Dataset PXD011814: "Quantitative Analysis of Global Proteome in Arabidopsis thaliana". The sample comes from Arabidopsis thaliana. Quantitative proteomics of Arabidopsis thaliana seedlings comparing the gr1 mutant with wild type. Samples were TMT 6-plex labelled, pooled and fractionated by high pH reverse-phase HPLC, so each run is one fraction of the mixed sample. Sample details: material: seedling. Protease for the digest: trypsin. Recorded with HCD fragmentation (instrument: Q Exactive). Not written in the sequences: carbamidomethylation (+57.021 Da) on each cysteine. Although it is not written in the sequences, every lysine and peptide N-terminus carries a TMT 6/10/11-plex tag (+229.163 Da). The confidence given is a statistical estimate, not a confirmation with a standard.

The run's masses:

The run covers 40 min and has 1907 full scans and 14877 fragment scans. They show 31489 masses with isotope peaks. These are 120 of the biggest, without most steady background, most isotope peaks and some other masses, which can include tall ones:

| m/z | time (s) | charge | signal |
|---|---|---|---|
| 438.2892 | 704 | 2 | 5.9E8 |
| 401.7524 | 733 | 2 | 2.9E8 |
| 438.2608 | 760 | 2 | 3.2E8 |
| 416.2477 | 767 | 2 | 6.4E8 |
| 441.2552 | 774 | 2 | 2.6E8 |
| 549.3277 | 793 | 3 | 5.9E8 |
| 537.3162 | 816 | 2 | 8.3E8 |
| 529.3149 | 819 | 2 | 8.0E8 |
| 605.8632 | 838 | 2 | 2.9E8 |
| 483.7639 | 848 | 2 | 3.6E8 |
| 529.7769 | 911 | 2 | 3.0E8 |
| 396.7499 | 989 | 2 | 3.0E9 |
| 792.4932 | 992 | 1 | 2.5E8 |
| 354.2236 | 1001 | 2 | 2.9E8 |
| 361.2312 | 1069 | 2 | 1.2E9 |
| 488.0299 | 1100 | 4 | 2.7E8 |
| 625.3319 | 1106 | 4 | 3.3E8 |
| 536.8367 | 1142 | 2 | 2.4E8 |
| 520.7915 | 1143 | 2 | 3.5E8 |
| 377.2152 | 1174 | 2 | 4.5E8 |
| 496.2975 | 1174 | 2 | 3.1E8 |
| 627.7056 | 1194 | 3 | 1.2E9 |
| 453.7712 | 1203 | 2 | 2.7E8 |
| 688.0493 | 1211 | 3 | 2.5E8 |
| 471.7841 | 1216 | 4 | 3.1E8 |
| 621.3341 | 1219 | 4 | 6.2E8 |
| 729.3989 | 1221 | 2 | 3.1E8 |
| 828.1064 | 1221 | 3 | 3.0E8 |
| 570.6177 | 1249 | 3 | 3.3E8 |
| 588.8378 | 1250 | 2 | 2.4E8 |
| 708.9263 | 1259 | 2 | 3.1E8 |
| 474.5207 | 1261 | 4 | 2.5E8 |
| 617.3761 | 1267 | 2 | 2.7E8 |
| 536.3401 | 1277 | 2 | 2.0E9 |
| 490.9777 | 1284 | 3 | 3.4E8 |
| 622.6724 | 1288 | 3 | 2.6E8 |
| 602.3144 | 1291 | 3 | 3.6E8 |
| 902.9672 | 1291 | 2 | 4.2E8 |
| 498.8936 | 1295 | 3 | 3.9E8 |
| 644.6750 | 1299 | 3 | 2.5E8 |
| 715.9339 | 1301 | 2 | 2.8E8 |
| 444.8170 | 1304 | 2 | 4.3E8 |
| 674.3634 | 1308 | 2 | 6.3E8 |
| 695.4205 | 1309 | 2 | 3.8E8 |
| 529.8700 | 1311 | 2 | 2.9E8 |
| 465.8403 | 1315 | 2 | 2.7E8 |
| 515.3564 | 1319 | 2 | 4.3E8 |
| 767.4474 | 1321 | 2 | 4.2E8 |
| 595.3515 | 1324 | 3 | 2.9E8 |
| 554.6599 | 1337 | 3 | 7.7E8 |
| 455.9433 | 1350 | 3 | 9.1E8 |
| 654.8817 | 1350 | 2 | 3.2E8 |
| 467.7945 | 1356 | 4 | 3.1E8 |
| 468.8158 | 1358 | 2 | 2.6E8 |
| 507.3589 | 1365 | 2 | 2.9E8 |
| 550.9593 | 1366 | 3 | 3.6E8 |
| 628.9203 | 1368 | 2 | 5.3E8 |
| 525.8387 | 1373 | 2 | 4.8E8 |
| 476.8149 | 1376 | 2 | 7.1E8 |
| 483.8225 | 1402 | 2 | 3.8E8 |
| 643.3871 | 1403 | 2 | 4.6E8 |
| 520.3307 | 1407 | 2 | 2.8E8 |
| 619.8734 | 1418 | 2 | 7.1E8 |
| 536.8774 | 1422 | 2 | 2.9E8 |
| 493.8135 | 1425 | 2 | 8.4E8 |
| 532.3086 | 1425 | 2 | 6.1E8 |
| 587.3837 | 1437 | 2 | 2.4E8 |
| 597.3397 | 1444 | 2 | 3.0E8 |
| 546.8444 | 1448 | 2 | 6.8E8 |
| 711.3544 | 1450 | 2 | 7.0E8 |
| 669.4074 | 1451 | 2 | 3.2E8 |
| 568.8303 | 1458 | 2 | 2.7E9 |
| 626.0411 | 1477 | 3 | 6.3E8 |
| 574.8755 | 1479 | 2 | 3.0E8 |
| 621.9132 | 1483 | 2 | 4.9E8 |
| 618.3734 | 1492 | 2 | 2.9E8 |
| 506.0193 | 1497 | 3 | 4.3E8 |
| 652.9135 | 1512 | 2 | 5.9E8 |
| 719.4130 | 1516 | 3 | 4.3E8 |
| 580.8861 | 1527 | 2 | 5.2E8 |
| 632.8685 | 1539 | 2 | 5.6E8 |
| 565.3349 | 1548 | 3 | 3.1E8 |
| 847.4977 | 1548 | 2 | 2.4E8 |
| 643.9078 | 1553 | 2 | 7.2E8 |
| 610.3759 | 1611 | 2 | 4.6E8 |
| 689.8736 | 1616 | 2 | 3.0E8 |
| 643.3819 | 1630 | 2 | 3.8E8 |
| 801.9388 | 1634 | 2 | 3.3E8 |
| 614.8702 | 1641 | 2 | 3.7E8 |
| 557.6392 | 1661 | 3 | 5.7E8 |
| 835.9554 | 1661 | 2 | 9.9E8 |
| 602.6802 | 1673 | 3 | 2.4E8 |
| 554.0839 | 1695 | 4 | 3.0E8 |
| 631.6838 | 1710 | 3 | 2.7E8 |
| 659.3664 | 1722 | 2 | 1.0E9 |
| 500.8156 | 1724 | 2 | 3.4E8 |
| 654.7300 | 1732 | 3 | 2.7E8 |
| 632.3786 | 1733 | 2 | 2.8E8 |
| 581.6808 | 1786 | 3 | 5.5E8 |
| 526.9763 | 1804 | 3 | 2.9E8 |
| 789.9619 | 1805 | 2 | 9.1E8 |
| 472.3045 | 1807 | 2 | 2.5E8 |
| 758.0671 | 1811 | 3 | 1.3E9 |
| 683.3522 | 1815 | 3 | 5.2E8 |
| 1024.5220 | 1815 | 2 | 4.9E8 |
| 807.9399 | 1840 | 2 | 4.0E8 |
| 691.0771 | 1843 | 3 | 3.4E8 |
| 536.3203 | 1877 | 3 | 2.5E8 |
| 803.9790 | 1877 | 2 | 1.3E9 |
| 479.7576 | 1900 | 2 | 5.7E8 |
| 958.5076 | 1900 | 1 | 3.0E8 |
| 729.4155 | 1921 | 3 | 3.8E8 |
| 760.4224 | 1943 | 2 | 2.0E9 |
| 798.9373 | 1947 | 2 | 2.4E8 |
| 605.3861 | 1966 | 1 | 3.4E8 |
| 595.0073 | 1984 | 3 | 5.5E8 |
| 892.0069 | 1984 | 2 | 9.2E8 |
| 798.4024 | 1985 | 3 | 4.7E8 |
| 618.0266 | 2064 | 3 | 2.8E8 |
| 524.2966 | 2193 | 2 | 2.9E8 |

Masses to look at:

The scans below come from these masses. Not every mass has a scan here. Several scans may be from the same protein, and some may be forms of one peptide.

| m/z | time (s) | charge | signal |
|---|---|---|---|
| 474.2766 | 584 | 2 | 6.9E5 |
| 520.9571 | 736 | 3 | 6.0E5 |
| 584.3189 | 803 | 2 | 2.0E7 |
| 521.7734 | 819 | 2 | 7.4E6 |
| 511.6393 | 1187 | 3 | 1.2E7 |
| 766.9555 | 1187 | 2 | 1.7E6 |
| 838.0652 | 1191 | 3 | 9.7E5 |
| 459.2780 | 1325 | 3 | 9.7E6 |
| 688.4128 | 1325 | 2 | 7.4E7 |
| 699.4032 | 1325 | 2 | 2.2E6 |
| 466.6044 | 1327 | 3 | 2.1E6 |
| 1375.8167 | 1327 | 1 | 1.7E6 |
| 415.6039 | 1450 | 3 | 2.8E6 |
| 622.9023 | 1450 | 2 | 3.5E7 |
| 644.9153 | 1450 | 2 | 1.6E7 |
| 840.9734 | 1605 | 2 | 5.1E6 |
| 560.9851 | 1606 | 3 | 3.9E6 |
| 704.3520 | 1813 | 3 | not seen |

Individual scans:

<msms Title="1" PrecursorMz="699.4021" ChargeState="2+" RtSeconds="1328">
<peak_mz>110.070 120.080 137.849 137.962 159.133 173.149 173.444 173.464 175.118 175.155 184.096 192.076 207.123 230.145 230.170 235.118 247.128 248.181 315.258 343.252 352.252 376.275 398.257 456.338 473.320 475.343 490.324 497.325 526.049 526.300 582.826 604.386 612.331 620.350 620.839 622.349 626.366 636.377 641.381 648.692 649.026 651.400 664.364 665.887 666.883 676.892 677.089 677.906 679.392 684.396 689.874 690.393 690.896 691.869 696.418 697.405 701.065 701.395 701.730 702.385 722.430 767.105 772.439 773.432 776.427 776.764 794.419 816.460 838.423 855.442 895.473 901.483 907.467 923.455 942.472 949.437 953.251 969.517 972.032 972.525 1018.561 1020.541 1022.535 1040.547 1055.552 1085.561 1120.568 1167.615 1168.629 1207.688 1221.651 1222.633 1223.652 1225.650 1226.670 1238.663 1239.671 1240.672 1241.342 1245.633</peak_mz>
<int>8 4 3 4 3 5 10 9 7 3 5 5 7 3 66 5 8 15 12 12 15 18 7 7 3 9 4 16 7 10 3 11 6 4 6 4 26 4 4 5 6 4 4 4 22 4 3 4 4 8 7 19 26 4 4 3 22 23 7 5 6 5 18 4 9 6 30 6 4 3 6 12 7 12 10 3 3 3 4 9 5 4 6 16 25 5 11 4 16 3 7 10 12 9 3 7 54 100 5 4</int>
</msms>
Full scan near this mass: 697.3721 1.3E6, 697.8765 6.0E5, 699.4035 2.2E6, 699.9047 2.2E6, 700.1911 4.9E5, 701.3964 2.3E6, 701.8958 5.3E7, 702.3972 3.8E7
ID: ILSNDEVK, carrying a sodium ion in place of a proton (+21.982 Da) at an undetermined site (fairly high)
From: Protein PLASTID TRANSCRIPTIONALLY ACTIVE 16, chloroplastic (PTAC16, Q9STF2)
Identified fragments: 376.275 y1, 475.343 y2, 604.386 y3, 855.442 y5, 942.472 y6, 1055.552 y7, 343.252 b1, 456.338 b2, 794.419 b5, 923.455 b6, 1022.535 b7, 315.258 a1, 895.473 a6, 690.393 p-H2O^2, 690.896 p-NH3^2, 230.170 tag ion

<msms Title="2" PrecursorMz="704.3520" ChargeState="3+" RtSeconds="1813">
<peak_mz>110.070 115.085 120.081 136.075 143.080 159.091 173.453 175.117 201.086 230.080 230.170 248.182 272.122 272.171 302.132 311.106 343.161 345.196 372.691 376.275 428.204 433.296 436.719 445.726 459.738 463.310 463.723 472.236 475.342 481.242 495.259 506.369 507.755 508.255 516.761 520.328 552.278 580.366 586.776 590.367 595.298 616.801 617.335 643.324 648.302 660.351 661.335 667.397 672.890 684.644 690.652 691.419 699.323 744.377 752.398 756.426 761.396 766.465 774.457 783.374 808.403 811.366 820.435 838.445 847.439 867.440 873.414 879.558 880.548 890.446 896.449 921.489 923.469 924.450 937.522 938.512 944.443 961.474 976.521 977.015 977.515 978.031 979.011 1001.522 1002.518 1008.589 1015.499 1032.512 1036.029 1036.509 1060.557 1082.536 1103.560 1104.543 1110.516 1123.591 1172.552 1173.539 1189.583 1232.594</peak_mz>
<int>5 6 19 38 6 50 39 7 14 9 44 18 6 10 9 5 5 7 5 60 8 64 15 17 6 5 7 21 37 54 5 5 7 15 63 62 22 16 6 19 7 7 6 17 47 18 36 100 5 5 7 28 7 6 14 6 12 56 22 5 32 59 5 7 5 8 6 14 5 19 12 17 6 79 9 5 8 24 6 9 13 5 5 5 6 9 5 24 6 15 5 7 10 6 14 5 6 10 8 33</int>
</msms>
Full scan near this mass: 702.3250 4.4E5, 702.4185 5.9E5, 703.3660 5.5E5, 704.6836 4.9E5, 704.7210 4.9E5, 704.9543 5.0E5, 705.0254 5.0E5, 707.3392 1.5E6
ID: DTSDYLWYM(ox)TDVK (high)
From: Beta-galactosidase 1 (BGAL1, Q9SCW1)
Identified fragments: 376.275 y1, 475.342 y2, 590.367 y3, 691.419 y4, 838.445 y5, 1001.522 y6, 345.196 b1, 648.302 b4, 811.366 b5, 924.450 b6, 1110.516 b7, 774.457 y5-CH4SO, 820.435 y5-H2O, 937.522 y6-CH4SO, 1123.591 y7-CH4SO, 783.374 a5, 896.449 a6, 1082.536 a7, 136.075 immonium Y, 159.091 immonium W, 230.170 tag ion, 1002.518 y6 isotope

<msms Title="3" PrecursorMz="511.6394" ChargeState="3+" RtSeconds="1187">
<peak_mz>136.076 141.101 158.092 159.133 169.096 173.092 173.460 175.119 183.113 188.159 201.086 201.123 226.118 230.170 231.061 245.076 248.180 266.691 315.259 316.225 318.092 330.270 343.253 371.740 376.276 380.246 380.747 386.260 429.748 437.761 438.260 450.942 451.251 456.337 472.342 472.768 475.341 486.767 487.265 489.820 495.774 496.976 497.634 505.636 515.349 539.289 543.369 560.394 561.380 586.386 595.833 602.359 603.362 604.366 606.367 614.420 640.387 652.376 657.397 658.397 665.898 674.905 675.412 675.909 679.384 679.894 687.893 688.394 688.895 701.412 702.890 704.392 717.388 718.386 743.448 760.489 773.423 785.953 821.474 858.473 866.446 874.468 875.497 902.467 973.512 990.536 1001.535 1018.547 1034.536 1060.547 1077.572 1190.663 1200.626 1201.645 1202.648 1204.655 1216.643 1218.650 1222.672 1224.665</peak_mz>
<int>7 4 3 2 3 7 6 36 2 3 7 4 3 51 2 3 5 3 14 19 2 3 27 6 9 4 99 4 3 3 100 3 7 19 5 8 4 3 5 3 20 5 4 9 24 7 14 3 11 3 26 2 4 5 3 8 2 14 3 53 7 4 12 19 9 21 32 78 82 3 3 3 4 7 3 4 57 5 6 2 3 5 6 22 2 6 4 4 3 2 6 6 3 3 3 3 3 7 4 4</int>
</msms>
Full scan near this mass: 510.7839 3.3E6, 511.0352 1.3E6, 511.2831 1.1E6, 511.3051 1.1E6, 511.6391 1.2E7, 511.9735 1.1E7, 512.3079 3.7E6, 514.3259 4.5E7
Compared with scan 1, this peptide measures about 135.11 Da heavier. Shared peaks include scan 1's b1 and b2. Moved by the same mass: scan 1's y5 to 990.536 (y6 here), y6 to 1077.572 (y7 here), y7 to 1190.663 (y8 here).
ID: ILSN(deam)DEVKR (high)
From: Protein PLASTID TRANSCRIPTIONALLY ACTIVE 16, chloroplastic (PTAC16, Q9STF2)
Identified fragments: 175.119 y1, 266.691 y2^2, 316.225 y3^2, 760.489 y4, 380.747 y4^2, 438.260 y5^2, 990.536 y6, 495.774 y6^2, 1077.572 y7, 539.289 y7^2, 1190.663 y8, 595.833 y8^2, 343.253 b1, 456.337 b2, 543.369 b3, 658.397 b4, 773.423 b5, 902.467 b6, 1001.535 b7, 679.894 b8^2, 158.092 y1-NH3, 515.349 y2-NH3, 614.420 y3-NH3, 371.740 y4-H2O^2, 429.748 y5-NH3^2, 973.512 y6-NH3, 486.767 y6-H2O^2, 487.265 y6-NH3^2, 1060.547 y7-NH3, 640.387 b4-H2O, 315.259 a1, 874.468 a6, 505.636 p-H2O^3, 183.113 internal LS-H2O, 201.123 internal LS, 231.061 internal N(deam)D, 245.076 internal DE, 318.092 internal SN(deam)D, 230.170 tag ion

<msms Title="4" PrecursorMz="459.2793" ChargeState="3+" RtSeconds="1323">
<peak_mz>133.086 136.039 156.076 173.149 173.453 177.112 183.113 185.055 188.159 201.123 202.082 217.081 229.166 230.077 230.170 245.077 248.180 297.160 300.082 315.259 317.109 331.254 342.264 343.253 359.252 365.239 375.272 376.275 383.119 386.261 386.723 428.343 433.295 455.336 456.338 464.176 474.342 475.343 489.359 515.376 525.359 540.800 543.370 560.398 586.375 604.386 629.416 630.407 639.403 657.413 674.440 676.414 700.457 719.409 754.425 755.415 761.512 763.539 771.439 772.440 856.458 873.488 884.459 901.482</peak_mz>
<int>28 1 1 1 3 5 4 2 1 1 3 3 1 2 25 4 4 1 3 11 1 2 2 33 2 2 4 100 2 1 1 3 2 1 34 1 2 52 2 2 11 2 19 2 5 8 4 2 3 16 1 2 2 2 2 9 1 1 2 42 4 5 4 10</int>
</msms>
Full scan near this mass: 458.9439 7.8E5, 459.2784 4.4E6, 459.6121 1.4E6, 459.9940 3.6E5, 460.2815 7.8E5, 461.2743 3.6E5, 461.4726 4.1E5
Compared with scan 1, this peptide measures about 21.97 Da lighter. Recurring here: that scan's b1, b2, y1, y2 and y3. Shifted by that mass: scan 1's b5 to 772.440, b6 to 901.482.
ID: ILSNDEVK (high)
From: Protein PLASTID TRANSCRIPTIONALLY ACTIVE 16, chloroplastic (PTAC16, Q9STF2)
Identified fragments: 376.275 y1, 475.343 y2, 604.386 y3, 719.409 y4, 343.253 b1, 456.338 b2, 543.370 b3, 657.413 b4, 772.440 b5, 901.482 b6, 359.252 y1-NH3, 586.375 y3-H2O, 525.359 b3-H2O, 639.403 b4-H2O, 754.425 b5-H2O, 755.415 b5-NH3, 884.459 b6-NH3, 315.259 a1, 428.343 a2, 515.376 a3, 629.416 a4, 873.488 a6, 183.113 internal LS-H2O, 201.123 internal LS, 202.082 internal SN, 217.081 internal DE-CO, 230.077 internal ND, 245.077 internal DE, 317.109 internal SND, 230.170 tag ion

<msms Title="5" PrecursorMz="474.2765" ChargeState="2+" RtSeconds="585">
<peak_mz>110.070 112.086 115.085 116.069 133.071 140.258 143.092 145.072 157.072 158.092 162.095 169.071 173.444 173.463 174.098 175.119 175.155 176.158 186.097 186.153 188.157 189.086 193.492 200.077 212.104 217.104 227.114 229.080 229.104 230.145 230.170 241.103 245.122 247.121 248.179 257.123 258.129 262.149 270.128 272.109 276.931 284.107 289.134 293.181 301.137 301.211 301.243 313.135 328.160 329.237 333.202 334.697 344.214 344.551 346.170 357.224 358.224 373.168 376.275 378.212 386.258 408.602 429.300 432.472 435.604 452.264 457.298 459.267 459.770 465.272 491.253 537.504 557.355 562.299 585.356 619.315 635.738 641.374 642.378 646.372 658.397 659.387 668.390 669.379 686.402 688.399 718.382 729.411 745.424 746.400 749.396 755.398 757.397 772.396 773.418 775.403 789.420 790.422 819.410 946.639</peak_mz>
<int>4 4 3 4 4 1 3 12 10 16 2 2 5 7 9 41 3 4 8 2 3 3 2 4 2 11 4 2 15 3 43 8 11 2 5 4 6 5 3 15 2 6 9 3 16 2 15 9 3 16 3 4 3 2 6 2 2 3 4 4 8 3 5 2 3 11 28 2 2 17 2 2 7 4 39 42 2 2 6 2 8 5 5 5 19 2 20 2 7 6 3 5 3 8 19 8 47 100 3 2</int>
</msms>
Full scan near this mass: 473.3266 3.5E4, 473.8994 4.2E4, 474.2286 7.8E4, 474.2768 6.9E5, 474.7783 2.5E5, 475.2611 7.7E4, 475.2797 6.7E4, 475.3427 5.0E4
ID: VGAQTSR (high)
From: Beta-galactosidase 1 (BGAL1, Q9SCW1)
Identified fragments: 175.119 y1, 262.149 y2, 491.253 y4, 562.299 y5, 619.315 y6, 329.237 b1, 386.258 b2, 457.298 b3, 585.356 b4, 686.402 b5, 158.092 y1-NH3, 245.122 y2-NH3, 346.170 y3-NH3, 668.390 b5-H2O, 669.379 b5-NH3, 301.243 a1, 429.300 a3, 465.272 p-H2O^2, 257.123 internal GAQ, 112.086 immonium R-NH3, 230.170 tag ion

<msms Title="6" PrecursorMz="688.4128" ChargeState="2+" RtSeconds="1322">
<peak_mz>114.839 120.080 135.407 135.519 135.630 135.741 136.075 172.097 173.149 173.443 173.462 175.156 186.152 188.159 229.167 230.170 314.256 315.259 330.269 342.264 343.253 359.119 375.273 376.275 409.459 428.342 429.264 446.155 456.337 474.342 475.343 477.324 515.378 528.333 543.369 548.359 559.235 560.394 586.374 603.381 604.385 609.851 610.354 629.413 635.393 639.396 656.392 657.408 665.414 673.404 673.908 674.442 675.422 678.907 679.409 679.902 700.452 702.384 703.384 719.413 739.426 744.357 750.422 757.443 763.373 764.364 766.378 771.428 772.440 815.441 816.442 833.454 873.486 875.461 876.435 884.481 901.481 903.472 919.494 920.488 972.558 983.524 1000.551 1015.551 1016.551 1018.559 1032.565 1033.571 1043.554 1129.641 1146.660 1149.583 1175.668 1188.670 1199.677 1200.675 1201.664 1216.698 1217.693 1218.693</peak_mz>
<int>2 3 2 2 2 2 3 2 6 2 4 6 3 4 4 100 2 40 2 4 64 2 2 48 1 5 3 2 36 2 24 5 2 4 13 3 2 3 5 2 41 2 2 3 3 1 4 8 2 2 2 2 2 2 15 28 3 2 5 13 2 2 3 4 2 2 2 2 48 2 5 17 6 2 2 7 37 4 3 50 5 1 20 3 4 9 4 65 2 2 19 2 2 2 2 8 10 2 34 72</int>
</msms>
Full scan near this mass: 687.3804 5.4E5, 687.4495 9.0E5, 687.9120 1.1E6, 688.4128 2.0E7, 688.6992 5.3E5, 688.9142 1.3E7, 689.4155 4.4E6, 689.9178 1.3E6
Same neutral mass as scan 4, at another charge and at about the same time. The peaks in common include scan 4's b3, b4, b5, b6, y1, y2, y3 and y4.
ID: ILSNDEVK (high)
From: Protein PLASTID TRANSCRIPTIONALLY ACTIVE 16, chloroplastic (PTAC16, Q9STF2)
Identified fragments: 376.275 y1, 475.343 y2, 604.385 y3, 719.413 y4, 833.454 y5, 920.488 y6, 1033.571 y7, 343.253 b1, 456.337 b2, 543.369 b3, 657.408 b4, 772.440 b5, 901.481 b6, 1000.551 b7, 586.374 y3-H2O, 702.384 y4-NH3, 815.441 y5-H2O, 1015.551 y7-H2O, 1016.551 y7-NH3, 639.396 b4-H2O, 983.524 b7-NH3, 315.259 a1, 428.342 a2, 515.378 a3, 629.413 a4, 873.486 a6, 972.558 a7, 679.409 p-H2O^2, 679.902 p-NH3^2, 359.119 internal NDE, 230.170 tag ion

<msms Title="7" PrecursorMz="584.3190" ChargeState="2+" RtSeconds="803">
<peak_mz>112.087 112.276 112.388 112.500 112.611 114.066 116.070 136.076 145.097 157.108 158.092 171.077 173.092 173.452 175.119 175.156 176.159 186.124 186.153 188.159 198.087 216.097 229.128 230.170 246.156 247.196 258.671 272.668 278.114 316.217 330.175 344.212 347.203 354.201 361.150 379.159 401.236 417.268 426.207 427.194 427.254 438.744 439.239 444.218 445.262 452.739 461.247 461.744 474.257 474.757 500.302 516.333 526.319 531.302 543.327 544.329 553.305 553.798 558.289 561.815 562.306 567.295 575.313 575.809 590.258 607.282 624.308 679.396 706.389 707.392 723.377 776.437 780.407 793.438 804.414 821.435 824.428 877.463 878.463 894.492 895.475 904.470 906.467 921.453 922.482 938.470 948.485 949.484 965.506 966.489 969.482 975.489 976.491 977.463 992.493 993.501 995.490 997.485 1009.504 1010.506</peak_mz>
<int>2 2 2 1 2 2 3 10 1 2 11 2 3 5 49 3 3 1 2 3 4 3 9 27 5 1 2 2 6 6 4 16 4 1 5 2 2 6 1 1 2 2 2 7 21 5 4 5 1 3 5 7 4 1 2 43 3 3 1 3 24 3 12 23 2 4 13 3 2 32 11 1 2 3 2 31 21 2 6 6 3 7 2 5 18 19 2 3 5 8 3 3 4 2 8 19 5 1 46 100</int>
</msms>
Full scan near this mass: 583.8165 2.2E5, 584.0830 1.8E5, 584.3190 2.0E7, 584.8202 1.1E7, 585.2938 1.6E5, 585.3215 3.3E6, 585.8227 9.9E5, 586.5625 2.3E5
ID: NTVYNTAR (high)
From: Beta-galactosidase 1 (BGAL1, Q9SCW1)
Identified fragments: 175.119 y1, 246.156 y2, 347.203 y3, 461.247 y4, 624.308 y5, 723.377 y6, 824.428 y7, 344.212 b1, 445.262 b2, 544.329 b3, 707.392 b4, 821.435 b5, 922.482 b6, 157.108 y1-H2O, 158.092 y1-NH3, 229.128 y2-NH3, 330.175 y3-NH3, 444.218 y4-NH3, 607.282 y5-NH3, 427.254 b2-H2O, 526.319 b3-H2O, 804.414 b5-NH3, 904.470 b6-H2O, 976.491 b7-NH3, 316.217 a1, 417.268 a2, 516.333 a3, 679.396 a4, 793.438 a5, 894.492 a6, 575.313 p-H2O^2, 575.809 p-NH3^2, 145.097 internal TA-CO, 173.092 internal TA, 198.087 internal NT-H2O, 216.097 internal NT, 278.114 internal YN, 361.150 internal YNT-H2O, 379.159 internal YNT, 112.087 immonium R-NH3, 136.076 immonium Y, 230.170 tag ion

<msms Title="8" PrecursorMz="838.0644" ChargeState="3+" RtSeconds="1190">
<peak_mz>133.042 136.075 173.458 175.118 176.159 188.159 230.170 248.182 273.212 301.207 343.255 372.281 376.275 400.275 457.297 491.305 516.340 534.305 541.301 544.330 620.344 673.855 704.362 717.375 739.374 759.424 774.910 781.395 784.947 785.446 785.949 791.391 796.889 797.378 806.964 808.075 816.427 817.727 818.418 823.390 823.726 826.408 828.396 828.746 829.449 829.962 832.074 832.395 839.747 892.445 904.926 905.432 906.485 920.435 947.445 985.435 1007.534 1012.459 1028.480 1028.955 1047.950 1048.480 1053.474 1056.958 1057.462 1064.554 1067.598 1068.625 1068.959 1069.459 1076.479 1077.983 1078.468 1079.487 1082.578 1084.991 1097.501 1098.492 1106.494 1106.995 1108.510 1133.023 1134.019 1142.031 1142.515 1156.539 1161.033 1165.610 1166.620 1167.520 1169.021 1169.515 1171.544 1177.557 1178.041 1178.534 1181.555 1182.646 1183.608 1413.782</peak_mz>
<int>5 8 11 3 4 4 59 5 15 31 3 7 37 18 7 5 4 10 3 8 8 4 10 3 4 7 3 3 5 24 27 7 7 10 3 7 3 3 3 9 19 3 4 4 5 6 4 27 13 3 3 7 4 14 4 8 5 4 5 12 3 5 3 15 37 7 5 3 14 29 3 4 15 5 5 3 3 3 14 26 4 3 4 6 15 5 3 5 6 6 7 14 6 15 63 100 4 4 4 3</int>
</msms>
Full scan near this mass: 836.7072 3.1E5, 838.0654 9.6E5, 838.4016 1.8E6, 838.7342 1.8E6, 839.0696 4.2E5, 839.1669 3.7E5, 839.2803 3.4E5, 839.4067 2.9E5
ID: AVGSCSECSYTGTFREDK (high)
From: Beta-galactosidase 1 (BGAL1, Q9SCW1)
Identified fragments: 376.275 y1, 491.305 y2, 620.344 y3, 541.301 y7^2, 1182.646 y8, 796.889 y11^2, 904.926 y13^2, 1056.958 y16^2, 1106.494 y17^2, 301.207 b1, 400.275 b2, 457.297 b3, 544.330 b4, 704.362 b5, 791.391 b6, 920.435 b7, 1167.520 b9, 1068.959 b17^2, 759.424 y4-NH3, 906.485 y5-NH3, 1007.534 y6-NH3, 1064.554 y7-NH3, 1165.610 y8-NH3, 1047.950 y16-H2O^2, 1097.501 y17-H2O^2, 273.212 a1, 372.281 a2, 892.445 a7, 832.074 p-H2O^3, 832.395 p-NH3^3, 133.042 immonium C(cam), 136.075 immonium Y, 230.170 tag ion, 1057.462 y16^2 isotope, 1069.459 b17^2 isotope, 1106.995 y17^2 isotope, 1166.620 y8-NH3 isotope

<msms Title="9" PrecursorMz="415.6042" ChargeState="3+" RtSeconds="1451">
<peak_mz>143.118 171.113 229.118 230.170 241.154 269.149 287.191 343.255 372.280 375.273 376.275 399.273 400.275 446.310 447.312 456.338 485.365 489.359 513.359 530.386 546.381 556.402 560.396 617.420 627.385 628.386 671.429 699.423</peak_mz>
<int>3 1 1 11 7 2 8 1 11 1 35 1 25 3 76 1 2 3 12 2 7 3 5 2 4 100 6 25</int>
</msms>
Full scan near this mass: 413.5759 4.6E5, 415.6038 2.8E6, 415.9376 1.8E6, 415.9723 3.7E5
ID: GIIDAVAK (high)
From: 26S proteasome non-ATPase regulatory subunit 11 homolog (RPN6, Q9LP45)
Identified fragments: 376.275 y1, 447.312 y2, 546.381 y3, 617.420 y4, 287.191 b1, 400.275 b2, 513.359 b3, 628.386 b4, 699.423 b5, 372.280 a2, 485.365 a3, 671.429 a5, 143.118 internal AV-CO, 171.113 internal AV, 229.118 internal ID, 230.170 tag ion

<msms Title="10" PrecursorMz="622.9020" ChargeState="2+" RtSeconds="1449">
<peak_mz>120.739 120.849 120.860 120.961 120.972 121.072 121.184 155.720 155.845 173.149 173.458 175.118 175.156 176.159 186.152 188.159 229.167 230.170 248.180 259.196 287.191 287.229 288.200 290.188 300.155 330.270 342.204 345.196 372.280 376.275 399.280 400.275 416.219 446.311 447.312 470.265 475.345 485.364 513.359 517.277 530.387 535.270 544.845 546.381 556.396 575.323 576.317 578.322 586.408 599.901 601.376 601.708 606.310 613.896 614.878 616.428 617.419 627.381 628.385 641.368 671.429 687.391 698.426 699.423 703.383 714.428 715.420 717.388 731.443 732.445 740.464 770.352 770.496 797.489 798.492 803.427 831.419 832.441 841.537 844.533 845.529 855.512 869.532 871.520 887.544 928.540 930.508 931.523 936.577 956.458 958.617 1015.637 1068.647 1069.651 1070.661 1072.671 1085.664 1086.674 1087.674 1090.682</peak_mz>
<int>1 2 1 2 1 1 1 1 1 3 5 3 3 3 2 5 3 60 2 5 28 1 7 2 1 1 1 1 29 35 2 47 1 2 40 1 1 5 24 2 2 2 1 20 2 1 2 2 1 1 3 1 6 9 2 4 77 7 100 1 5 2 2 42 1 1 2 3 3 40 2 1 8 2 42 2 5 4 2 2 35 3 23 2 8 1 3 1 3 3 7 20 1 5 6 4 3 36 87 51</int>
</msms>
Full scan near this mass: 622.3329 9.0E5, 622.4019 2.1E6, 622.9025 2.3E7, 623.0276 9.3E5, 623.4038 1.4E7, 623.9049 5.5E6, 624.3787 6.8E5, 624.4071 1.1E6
The same neutral mass as scan 9, in a different charge state and at about the same time. Shared peaks include that scan's b2, b3, b4, b5, y1, y2, y3 and y4.
ID: GIIDAVAK (high)
From: 26S proteasome non-ATPase regulatory subunit 11 homolog (RPN6, Q9LP45)
Identified fragments: 376.275 y1, 447.312 y2, 546.381 y3, 617.419 y4, 732.445 y5, 845.529 y6, 958.617 y7, 287.191 b1, 400.275 b2, 513.359 b3, 628.385 b4, 699.423 b5, 798.492 b6, 869.532 b7, 714.428 y5-H2O, 715.420 y5-NH3, 259.196 a1, 372.280 a2, 485.364 a3, 671.429 a5, 770.496 a6, 841.537 a7, 613.896 p-H2O^2, 300.155 internal IDA, 342.204 internal IID, 230.170 tag ion

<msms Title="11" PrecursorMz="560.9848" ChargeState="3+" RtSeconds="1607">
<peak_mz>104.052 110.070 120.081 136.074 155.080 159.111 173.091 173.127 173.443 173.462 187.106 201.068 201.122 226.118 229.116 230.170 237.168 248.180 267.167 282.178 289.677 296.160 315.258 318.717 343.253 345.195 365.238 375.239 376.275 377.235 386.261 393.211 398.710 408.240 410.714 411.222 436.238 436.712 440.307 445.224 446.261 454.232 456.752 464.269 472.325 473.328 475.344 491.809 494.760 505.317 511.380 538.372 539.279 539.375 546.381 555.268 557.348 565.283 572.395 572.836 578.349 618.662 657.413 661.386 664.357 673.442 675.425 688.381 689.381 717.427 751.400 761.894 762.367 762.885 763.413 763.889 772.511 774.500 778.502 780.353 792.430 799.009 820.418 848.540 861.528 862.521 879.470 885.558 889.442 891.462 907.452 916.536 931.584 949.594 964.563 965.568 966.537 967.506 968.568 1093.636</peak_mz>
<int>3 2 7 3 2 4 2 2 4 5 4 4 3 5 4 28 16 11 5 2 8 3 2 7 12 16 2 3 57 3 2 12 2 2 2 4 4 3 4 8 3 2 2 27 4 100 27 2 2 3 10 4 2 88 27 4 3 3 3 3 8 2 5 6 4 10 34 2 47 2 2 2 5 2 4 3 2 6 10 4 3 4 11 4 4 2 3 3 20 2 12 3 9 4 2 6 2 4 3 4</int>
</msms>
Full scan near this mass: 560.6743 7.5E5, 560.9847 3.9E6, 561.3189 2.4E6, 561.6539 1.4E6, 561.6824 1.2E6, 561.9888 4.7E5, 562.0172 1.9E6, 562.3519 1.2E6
ID: FSPQMSVEAVK (high)
From: Tubulin-folding cofactor B (TFCB, Q67Z52)
Identified fragments: 376.275 y1, 475.344 y2, 546.381 y3, 675.425 y4, 774.500 y5, 861.528 y6, 377.235 b1, 464.269 b2, 689.381 b4, 820.418 b5, 907.452 b6, 657.413 y4-H2O, 446.261 b2-H2O, 889.442 b6-H2O, 661.386 a4, 792.430 a5, 104.052 immonium M, 120.081 immonium F, 230.170 tag ion

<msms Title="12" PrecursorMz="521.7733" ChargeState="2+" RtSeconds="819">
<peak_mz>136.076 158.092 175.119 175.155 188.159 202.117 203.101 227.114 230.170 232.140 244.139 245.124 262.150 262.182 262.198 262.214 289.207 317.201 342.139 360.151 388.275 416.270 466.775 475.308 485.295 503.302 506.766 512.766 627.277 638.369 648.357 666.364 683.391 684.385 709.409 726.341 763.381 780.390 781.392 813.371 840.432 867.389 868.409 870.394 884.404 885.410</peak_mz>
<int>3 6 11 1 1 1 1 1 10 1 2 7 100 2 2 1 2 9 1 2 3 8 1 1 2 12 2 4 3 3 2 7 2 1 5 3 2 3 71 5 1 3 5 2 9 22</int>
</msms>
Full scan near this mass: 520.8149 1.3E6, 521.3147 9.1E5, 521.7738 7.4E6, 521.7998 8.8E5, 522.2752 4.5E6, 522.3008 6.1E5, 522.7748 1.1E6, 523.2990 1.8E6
ID: SVSYDSR (high)
From: Beta-galactosidase 1 (BGAL1, Q9SCW1)
Identified fragments: 175.119 y1, 262.150 y2, 627.277 y5, 726.341 y6, 317.201 b1, 416.270 b2, 503.302 b3, 666.364 b4, 781.392 b5, 158.092 y1-NH3, 244.139 y2-H2O, 245.124 y2-NH3, 360.151 y3-NH3, 485.295 b3-H2O, 648.357 b4-H2O, 763.381 b5-H2O, 289.207 a1, 388.275 a2, 475.308 a3, 638.369 a4, 512.766 p-H2O^2, 136.076 immonium Y, 230.170 tag ion

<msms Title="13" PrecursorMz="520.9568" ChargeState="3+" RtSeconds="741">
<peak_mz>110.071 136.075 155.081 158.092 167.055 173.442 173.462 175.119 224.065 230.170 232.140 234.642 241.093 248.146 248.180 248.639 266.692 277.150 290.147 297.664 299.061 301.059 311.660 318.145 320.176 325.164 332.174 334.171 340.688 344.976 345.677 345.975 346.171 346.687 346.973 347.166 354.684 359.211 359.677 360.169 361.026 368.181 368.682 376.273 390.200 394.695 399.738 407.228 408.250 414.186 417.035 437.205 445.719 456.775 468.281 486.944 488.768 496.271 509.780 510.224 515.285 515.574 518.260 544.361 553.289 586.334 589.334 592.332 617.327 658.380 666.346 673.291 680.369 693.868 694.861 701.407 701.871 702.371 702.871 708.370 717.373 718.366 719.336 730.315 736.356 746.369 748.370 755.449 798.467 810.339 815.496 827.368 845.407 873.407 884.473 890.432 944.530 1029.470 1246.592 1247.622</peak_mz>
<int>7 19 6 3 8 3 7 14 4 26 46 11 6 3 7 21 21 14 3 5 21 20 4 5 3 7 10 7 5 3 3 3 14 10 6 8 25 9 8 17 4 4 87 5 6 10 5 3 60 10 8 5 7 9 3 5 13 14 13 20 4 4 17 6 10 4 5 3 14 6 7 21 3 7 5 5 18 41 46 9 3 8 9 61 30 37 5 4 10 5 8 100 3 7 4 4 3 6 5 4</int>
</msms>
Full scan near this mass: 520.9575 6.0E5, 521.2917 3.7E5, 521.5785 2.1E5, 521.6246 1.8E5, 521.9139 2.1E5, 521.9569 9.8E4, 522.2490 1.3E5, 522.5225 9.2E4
ID: CQVEPGEKR (high)
From: Tubulin-folding cofactor B (TFCB, Q67Z52)
Identified fragments: 175.119 y1, 266.692 y2^2, 815.496 y5, 408.250 y5^2, 944.530 y6, 586.334 y8^2, 390.200 b1, 518.260 b2, 617.327 b3, 746.369 b4, 693.868 b8^2, 158.092 y1-NH3, 701.407 y4-NH3, 798.467 y5-NH3, 399.738 y5-NH3^2, 589.334 a3, 515.285 p-NH3^3, 230.170 tag ion

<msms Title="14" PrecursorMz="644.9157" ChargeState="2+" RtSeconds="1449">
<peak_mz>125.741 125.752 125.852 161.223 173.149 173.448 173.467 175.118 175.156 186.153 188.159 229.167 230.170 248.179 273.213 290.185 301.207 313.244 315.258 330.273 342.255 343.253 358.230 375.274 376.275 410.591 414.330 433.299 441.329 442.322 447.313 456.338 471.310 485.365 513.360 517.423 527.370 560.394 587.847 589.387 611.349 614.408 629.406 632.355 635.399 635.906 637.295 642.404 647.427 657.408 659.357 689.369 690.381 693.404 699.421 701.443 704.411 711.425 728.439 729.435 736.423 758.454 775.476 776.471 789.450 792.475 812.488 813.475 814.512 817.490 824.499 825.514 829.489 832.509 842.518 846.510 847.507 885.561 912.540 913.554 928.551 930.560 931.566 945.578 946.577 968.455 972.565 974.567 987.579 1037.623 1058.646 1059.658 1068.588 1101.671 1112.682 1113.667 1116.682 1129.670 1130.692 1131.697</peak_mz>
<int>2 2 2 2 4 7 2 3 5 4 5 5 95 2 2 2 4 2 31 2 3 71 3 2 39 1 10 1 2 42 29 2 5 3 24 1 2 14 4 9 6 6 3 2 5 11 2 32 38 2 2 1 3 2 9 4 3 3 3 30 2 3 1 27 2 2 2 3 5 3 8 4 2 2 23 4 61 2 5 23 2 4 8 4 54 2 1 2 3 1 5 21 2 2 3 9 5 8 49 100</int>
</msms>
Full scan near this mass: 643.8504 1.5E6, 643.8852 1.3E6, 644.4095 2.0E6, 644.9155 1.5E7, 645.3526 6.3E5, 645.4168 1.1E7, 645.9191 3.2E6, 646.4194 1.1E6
ID: LVAESLAK (high)
From: Nicalin (At3g44330, A0A654FDL4)
Identified fragments: 376.275 y1, 447.313 y2, 560.394 y3, 647.427 y4, 776.471 y5, 847.507 y6, 946.577 y7, 343.253 b1, 442.322 b2, 513.360 b3, 642.404 b4, 729.435 b5, 842.518 b6, 913.554 b7, 758.454 y5-H2O, 829.489 y6-H2O, 711.425 b5-H2O, 824.499 b6-H2O, 315.258 a1, 414.330 a2, 485.365 a3, 614.408 a4, 701.443 a5, 885.561 a7, 635.906 p-H2O^2, 230.170 tag ion

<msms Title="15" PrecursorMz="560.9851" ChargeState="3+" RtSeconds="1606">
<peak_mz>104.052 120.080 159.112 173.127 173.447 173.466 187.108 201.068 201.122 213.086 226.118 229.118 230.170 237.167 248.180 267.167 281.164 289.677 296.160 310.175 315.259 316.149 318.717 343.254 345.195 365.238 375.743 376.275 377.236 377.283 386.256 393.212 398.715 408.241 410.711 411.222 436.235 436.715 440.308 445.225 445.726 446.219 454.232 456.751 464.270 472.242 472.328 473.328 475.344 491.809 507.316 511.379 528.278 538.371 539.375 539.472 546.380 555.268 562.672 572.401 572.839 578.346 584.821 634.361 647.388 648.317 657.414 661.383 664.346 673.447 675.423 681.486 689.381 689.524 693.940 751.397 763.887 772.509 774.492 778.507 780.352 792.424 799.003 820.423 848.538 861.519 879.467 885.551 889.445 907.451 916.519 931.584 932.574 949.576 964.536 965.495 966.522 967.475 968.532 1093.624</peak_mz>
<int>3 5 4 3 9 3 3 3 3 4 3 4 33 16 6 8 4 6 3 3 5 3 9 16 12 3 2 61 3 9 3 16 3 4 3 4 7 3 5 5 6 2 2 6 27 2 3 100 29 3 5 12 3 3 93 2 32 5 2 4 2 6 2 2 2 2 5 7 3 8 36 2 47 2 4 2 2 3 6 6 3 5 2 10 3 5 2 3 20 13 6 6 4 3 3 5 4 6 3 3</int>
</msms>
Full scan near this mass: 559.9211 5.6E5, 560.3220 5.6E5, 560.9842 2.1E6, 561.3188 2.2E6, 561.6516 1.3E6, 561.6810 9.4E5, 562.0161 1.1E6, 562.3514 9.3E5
The same precursor as scan 11 and at about the same time. Shared peaks include scan 11's b5, b6, y1, y2, y3, y4, y5 and y6.
ID: FSPQMSVEAVK (high)
From: Tubulin-folding cofactor B (TFCB, Q67Z52)
Identified fragments: 376.275 y1, 475.344 y2, 546.380 y3, 675.423 y4, 774.492 y5, 861.519 y6, 377.236 b1, 464.270 b2, 689.381 b4, 820.423 b5, 907.451 b6, 657.414 y4-H2O, 889.445 b6-H2O, 661.383 a4, 792.424 a5, 316.149 internal SVE, 104.052 immonium M, 120.080 immonium F, 230.170 tag ion

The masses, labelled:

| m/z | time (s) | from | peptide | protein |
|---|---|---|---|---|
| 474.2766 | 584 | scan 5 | VGAQTSR | BGAL1 |
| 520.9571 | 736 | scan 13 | CQVEPGEKR | TFCB |
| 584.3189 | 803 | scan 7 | NTVYNTAR | BGAL1 |
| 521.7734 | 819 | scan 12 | SVSYDSR | BGAL1 |
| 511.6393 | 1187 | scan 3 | ILSN(deam)DEVKR | PTAC16 |
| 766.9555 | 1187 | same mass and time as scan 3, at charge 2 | ILSN(deam)DEVKR | PTAC16 |
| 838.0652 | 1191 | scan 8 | AVGSCSECSYTGTFREDK | BGAL1 |
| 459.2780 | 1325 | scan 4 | ILSNDEVK | PTAC16 |
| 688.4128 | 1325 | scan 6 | ILSNDEVK | PTAC16 |
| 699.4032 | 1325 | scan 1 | ILSNDEVK with a sodium ion in place of a proton (+21.982 Da); the site is not settled | PTAC16 |
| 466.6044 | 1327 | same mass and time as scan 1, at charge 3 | ILSNDEVK, carrying a sodium ion in place of a proton (+21.982 Da) at an undetermined site | PTAC16 |
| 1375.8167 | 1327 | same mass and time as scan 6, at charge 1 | ILSNDEVK | PTAC16 |
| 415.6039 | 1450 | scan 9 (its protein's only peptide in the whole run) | GIIDAVAK | RPN6 (rests on one peptide) |
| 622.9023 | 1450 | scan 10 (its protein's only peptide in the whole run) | GIIDAVAK | RPN6 (rests on one peptide) |
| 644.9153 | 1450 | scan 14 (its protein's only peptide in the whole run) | LVAESLAK | Nicalin (A0A654FDL4) (rests on one peptide) |
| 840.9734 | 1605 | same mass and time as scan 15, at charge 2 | FSPQMSVEAVK | TFCB |
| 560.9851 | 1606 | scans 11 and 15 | FSPQMSVEAVK | TFCB |
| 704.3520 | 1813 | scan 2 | DTSDYLWYM(ox)TDVK | BGAL1 |

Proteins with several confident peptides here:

- Scans 1, 3, 4 and 6: 2 peptides of Protein PLASTID TRANSCRIPTIONALLY ACTIVE 16, chloroplastic (PTAC16, Q9STF2). These scans cover residues 140-148 of its 510 residues.
- Scans 2, 5, 7, 8 and 12: 5 peptides of Beta-galactosidase 1 (BGAL1, Q9SCW1). These scans cover residues 33-39, 416-430, 473-485 and 670-687 of its 847 residues.
- Scans 11, 13 and 15: 2 peptides of Tubulin-folding cofactor B (TFCB, Q67Z52). These scans cover residues 32-42 and 165-173 of its 243 residues.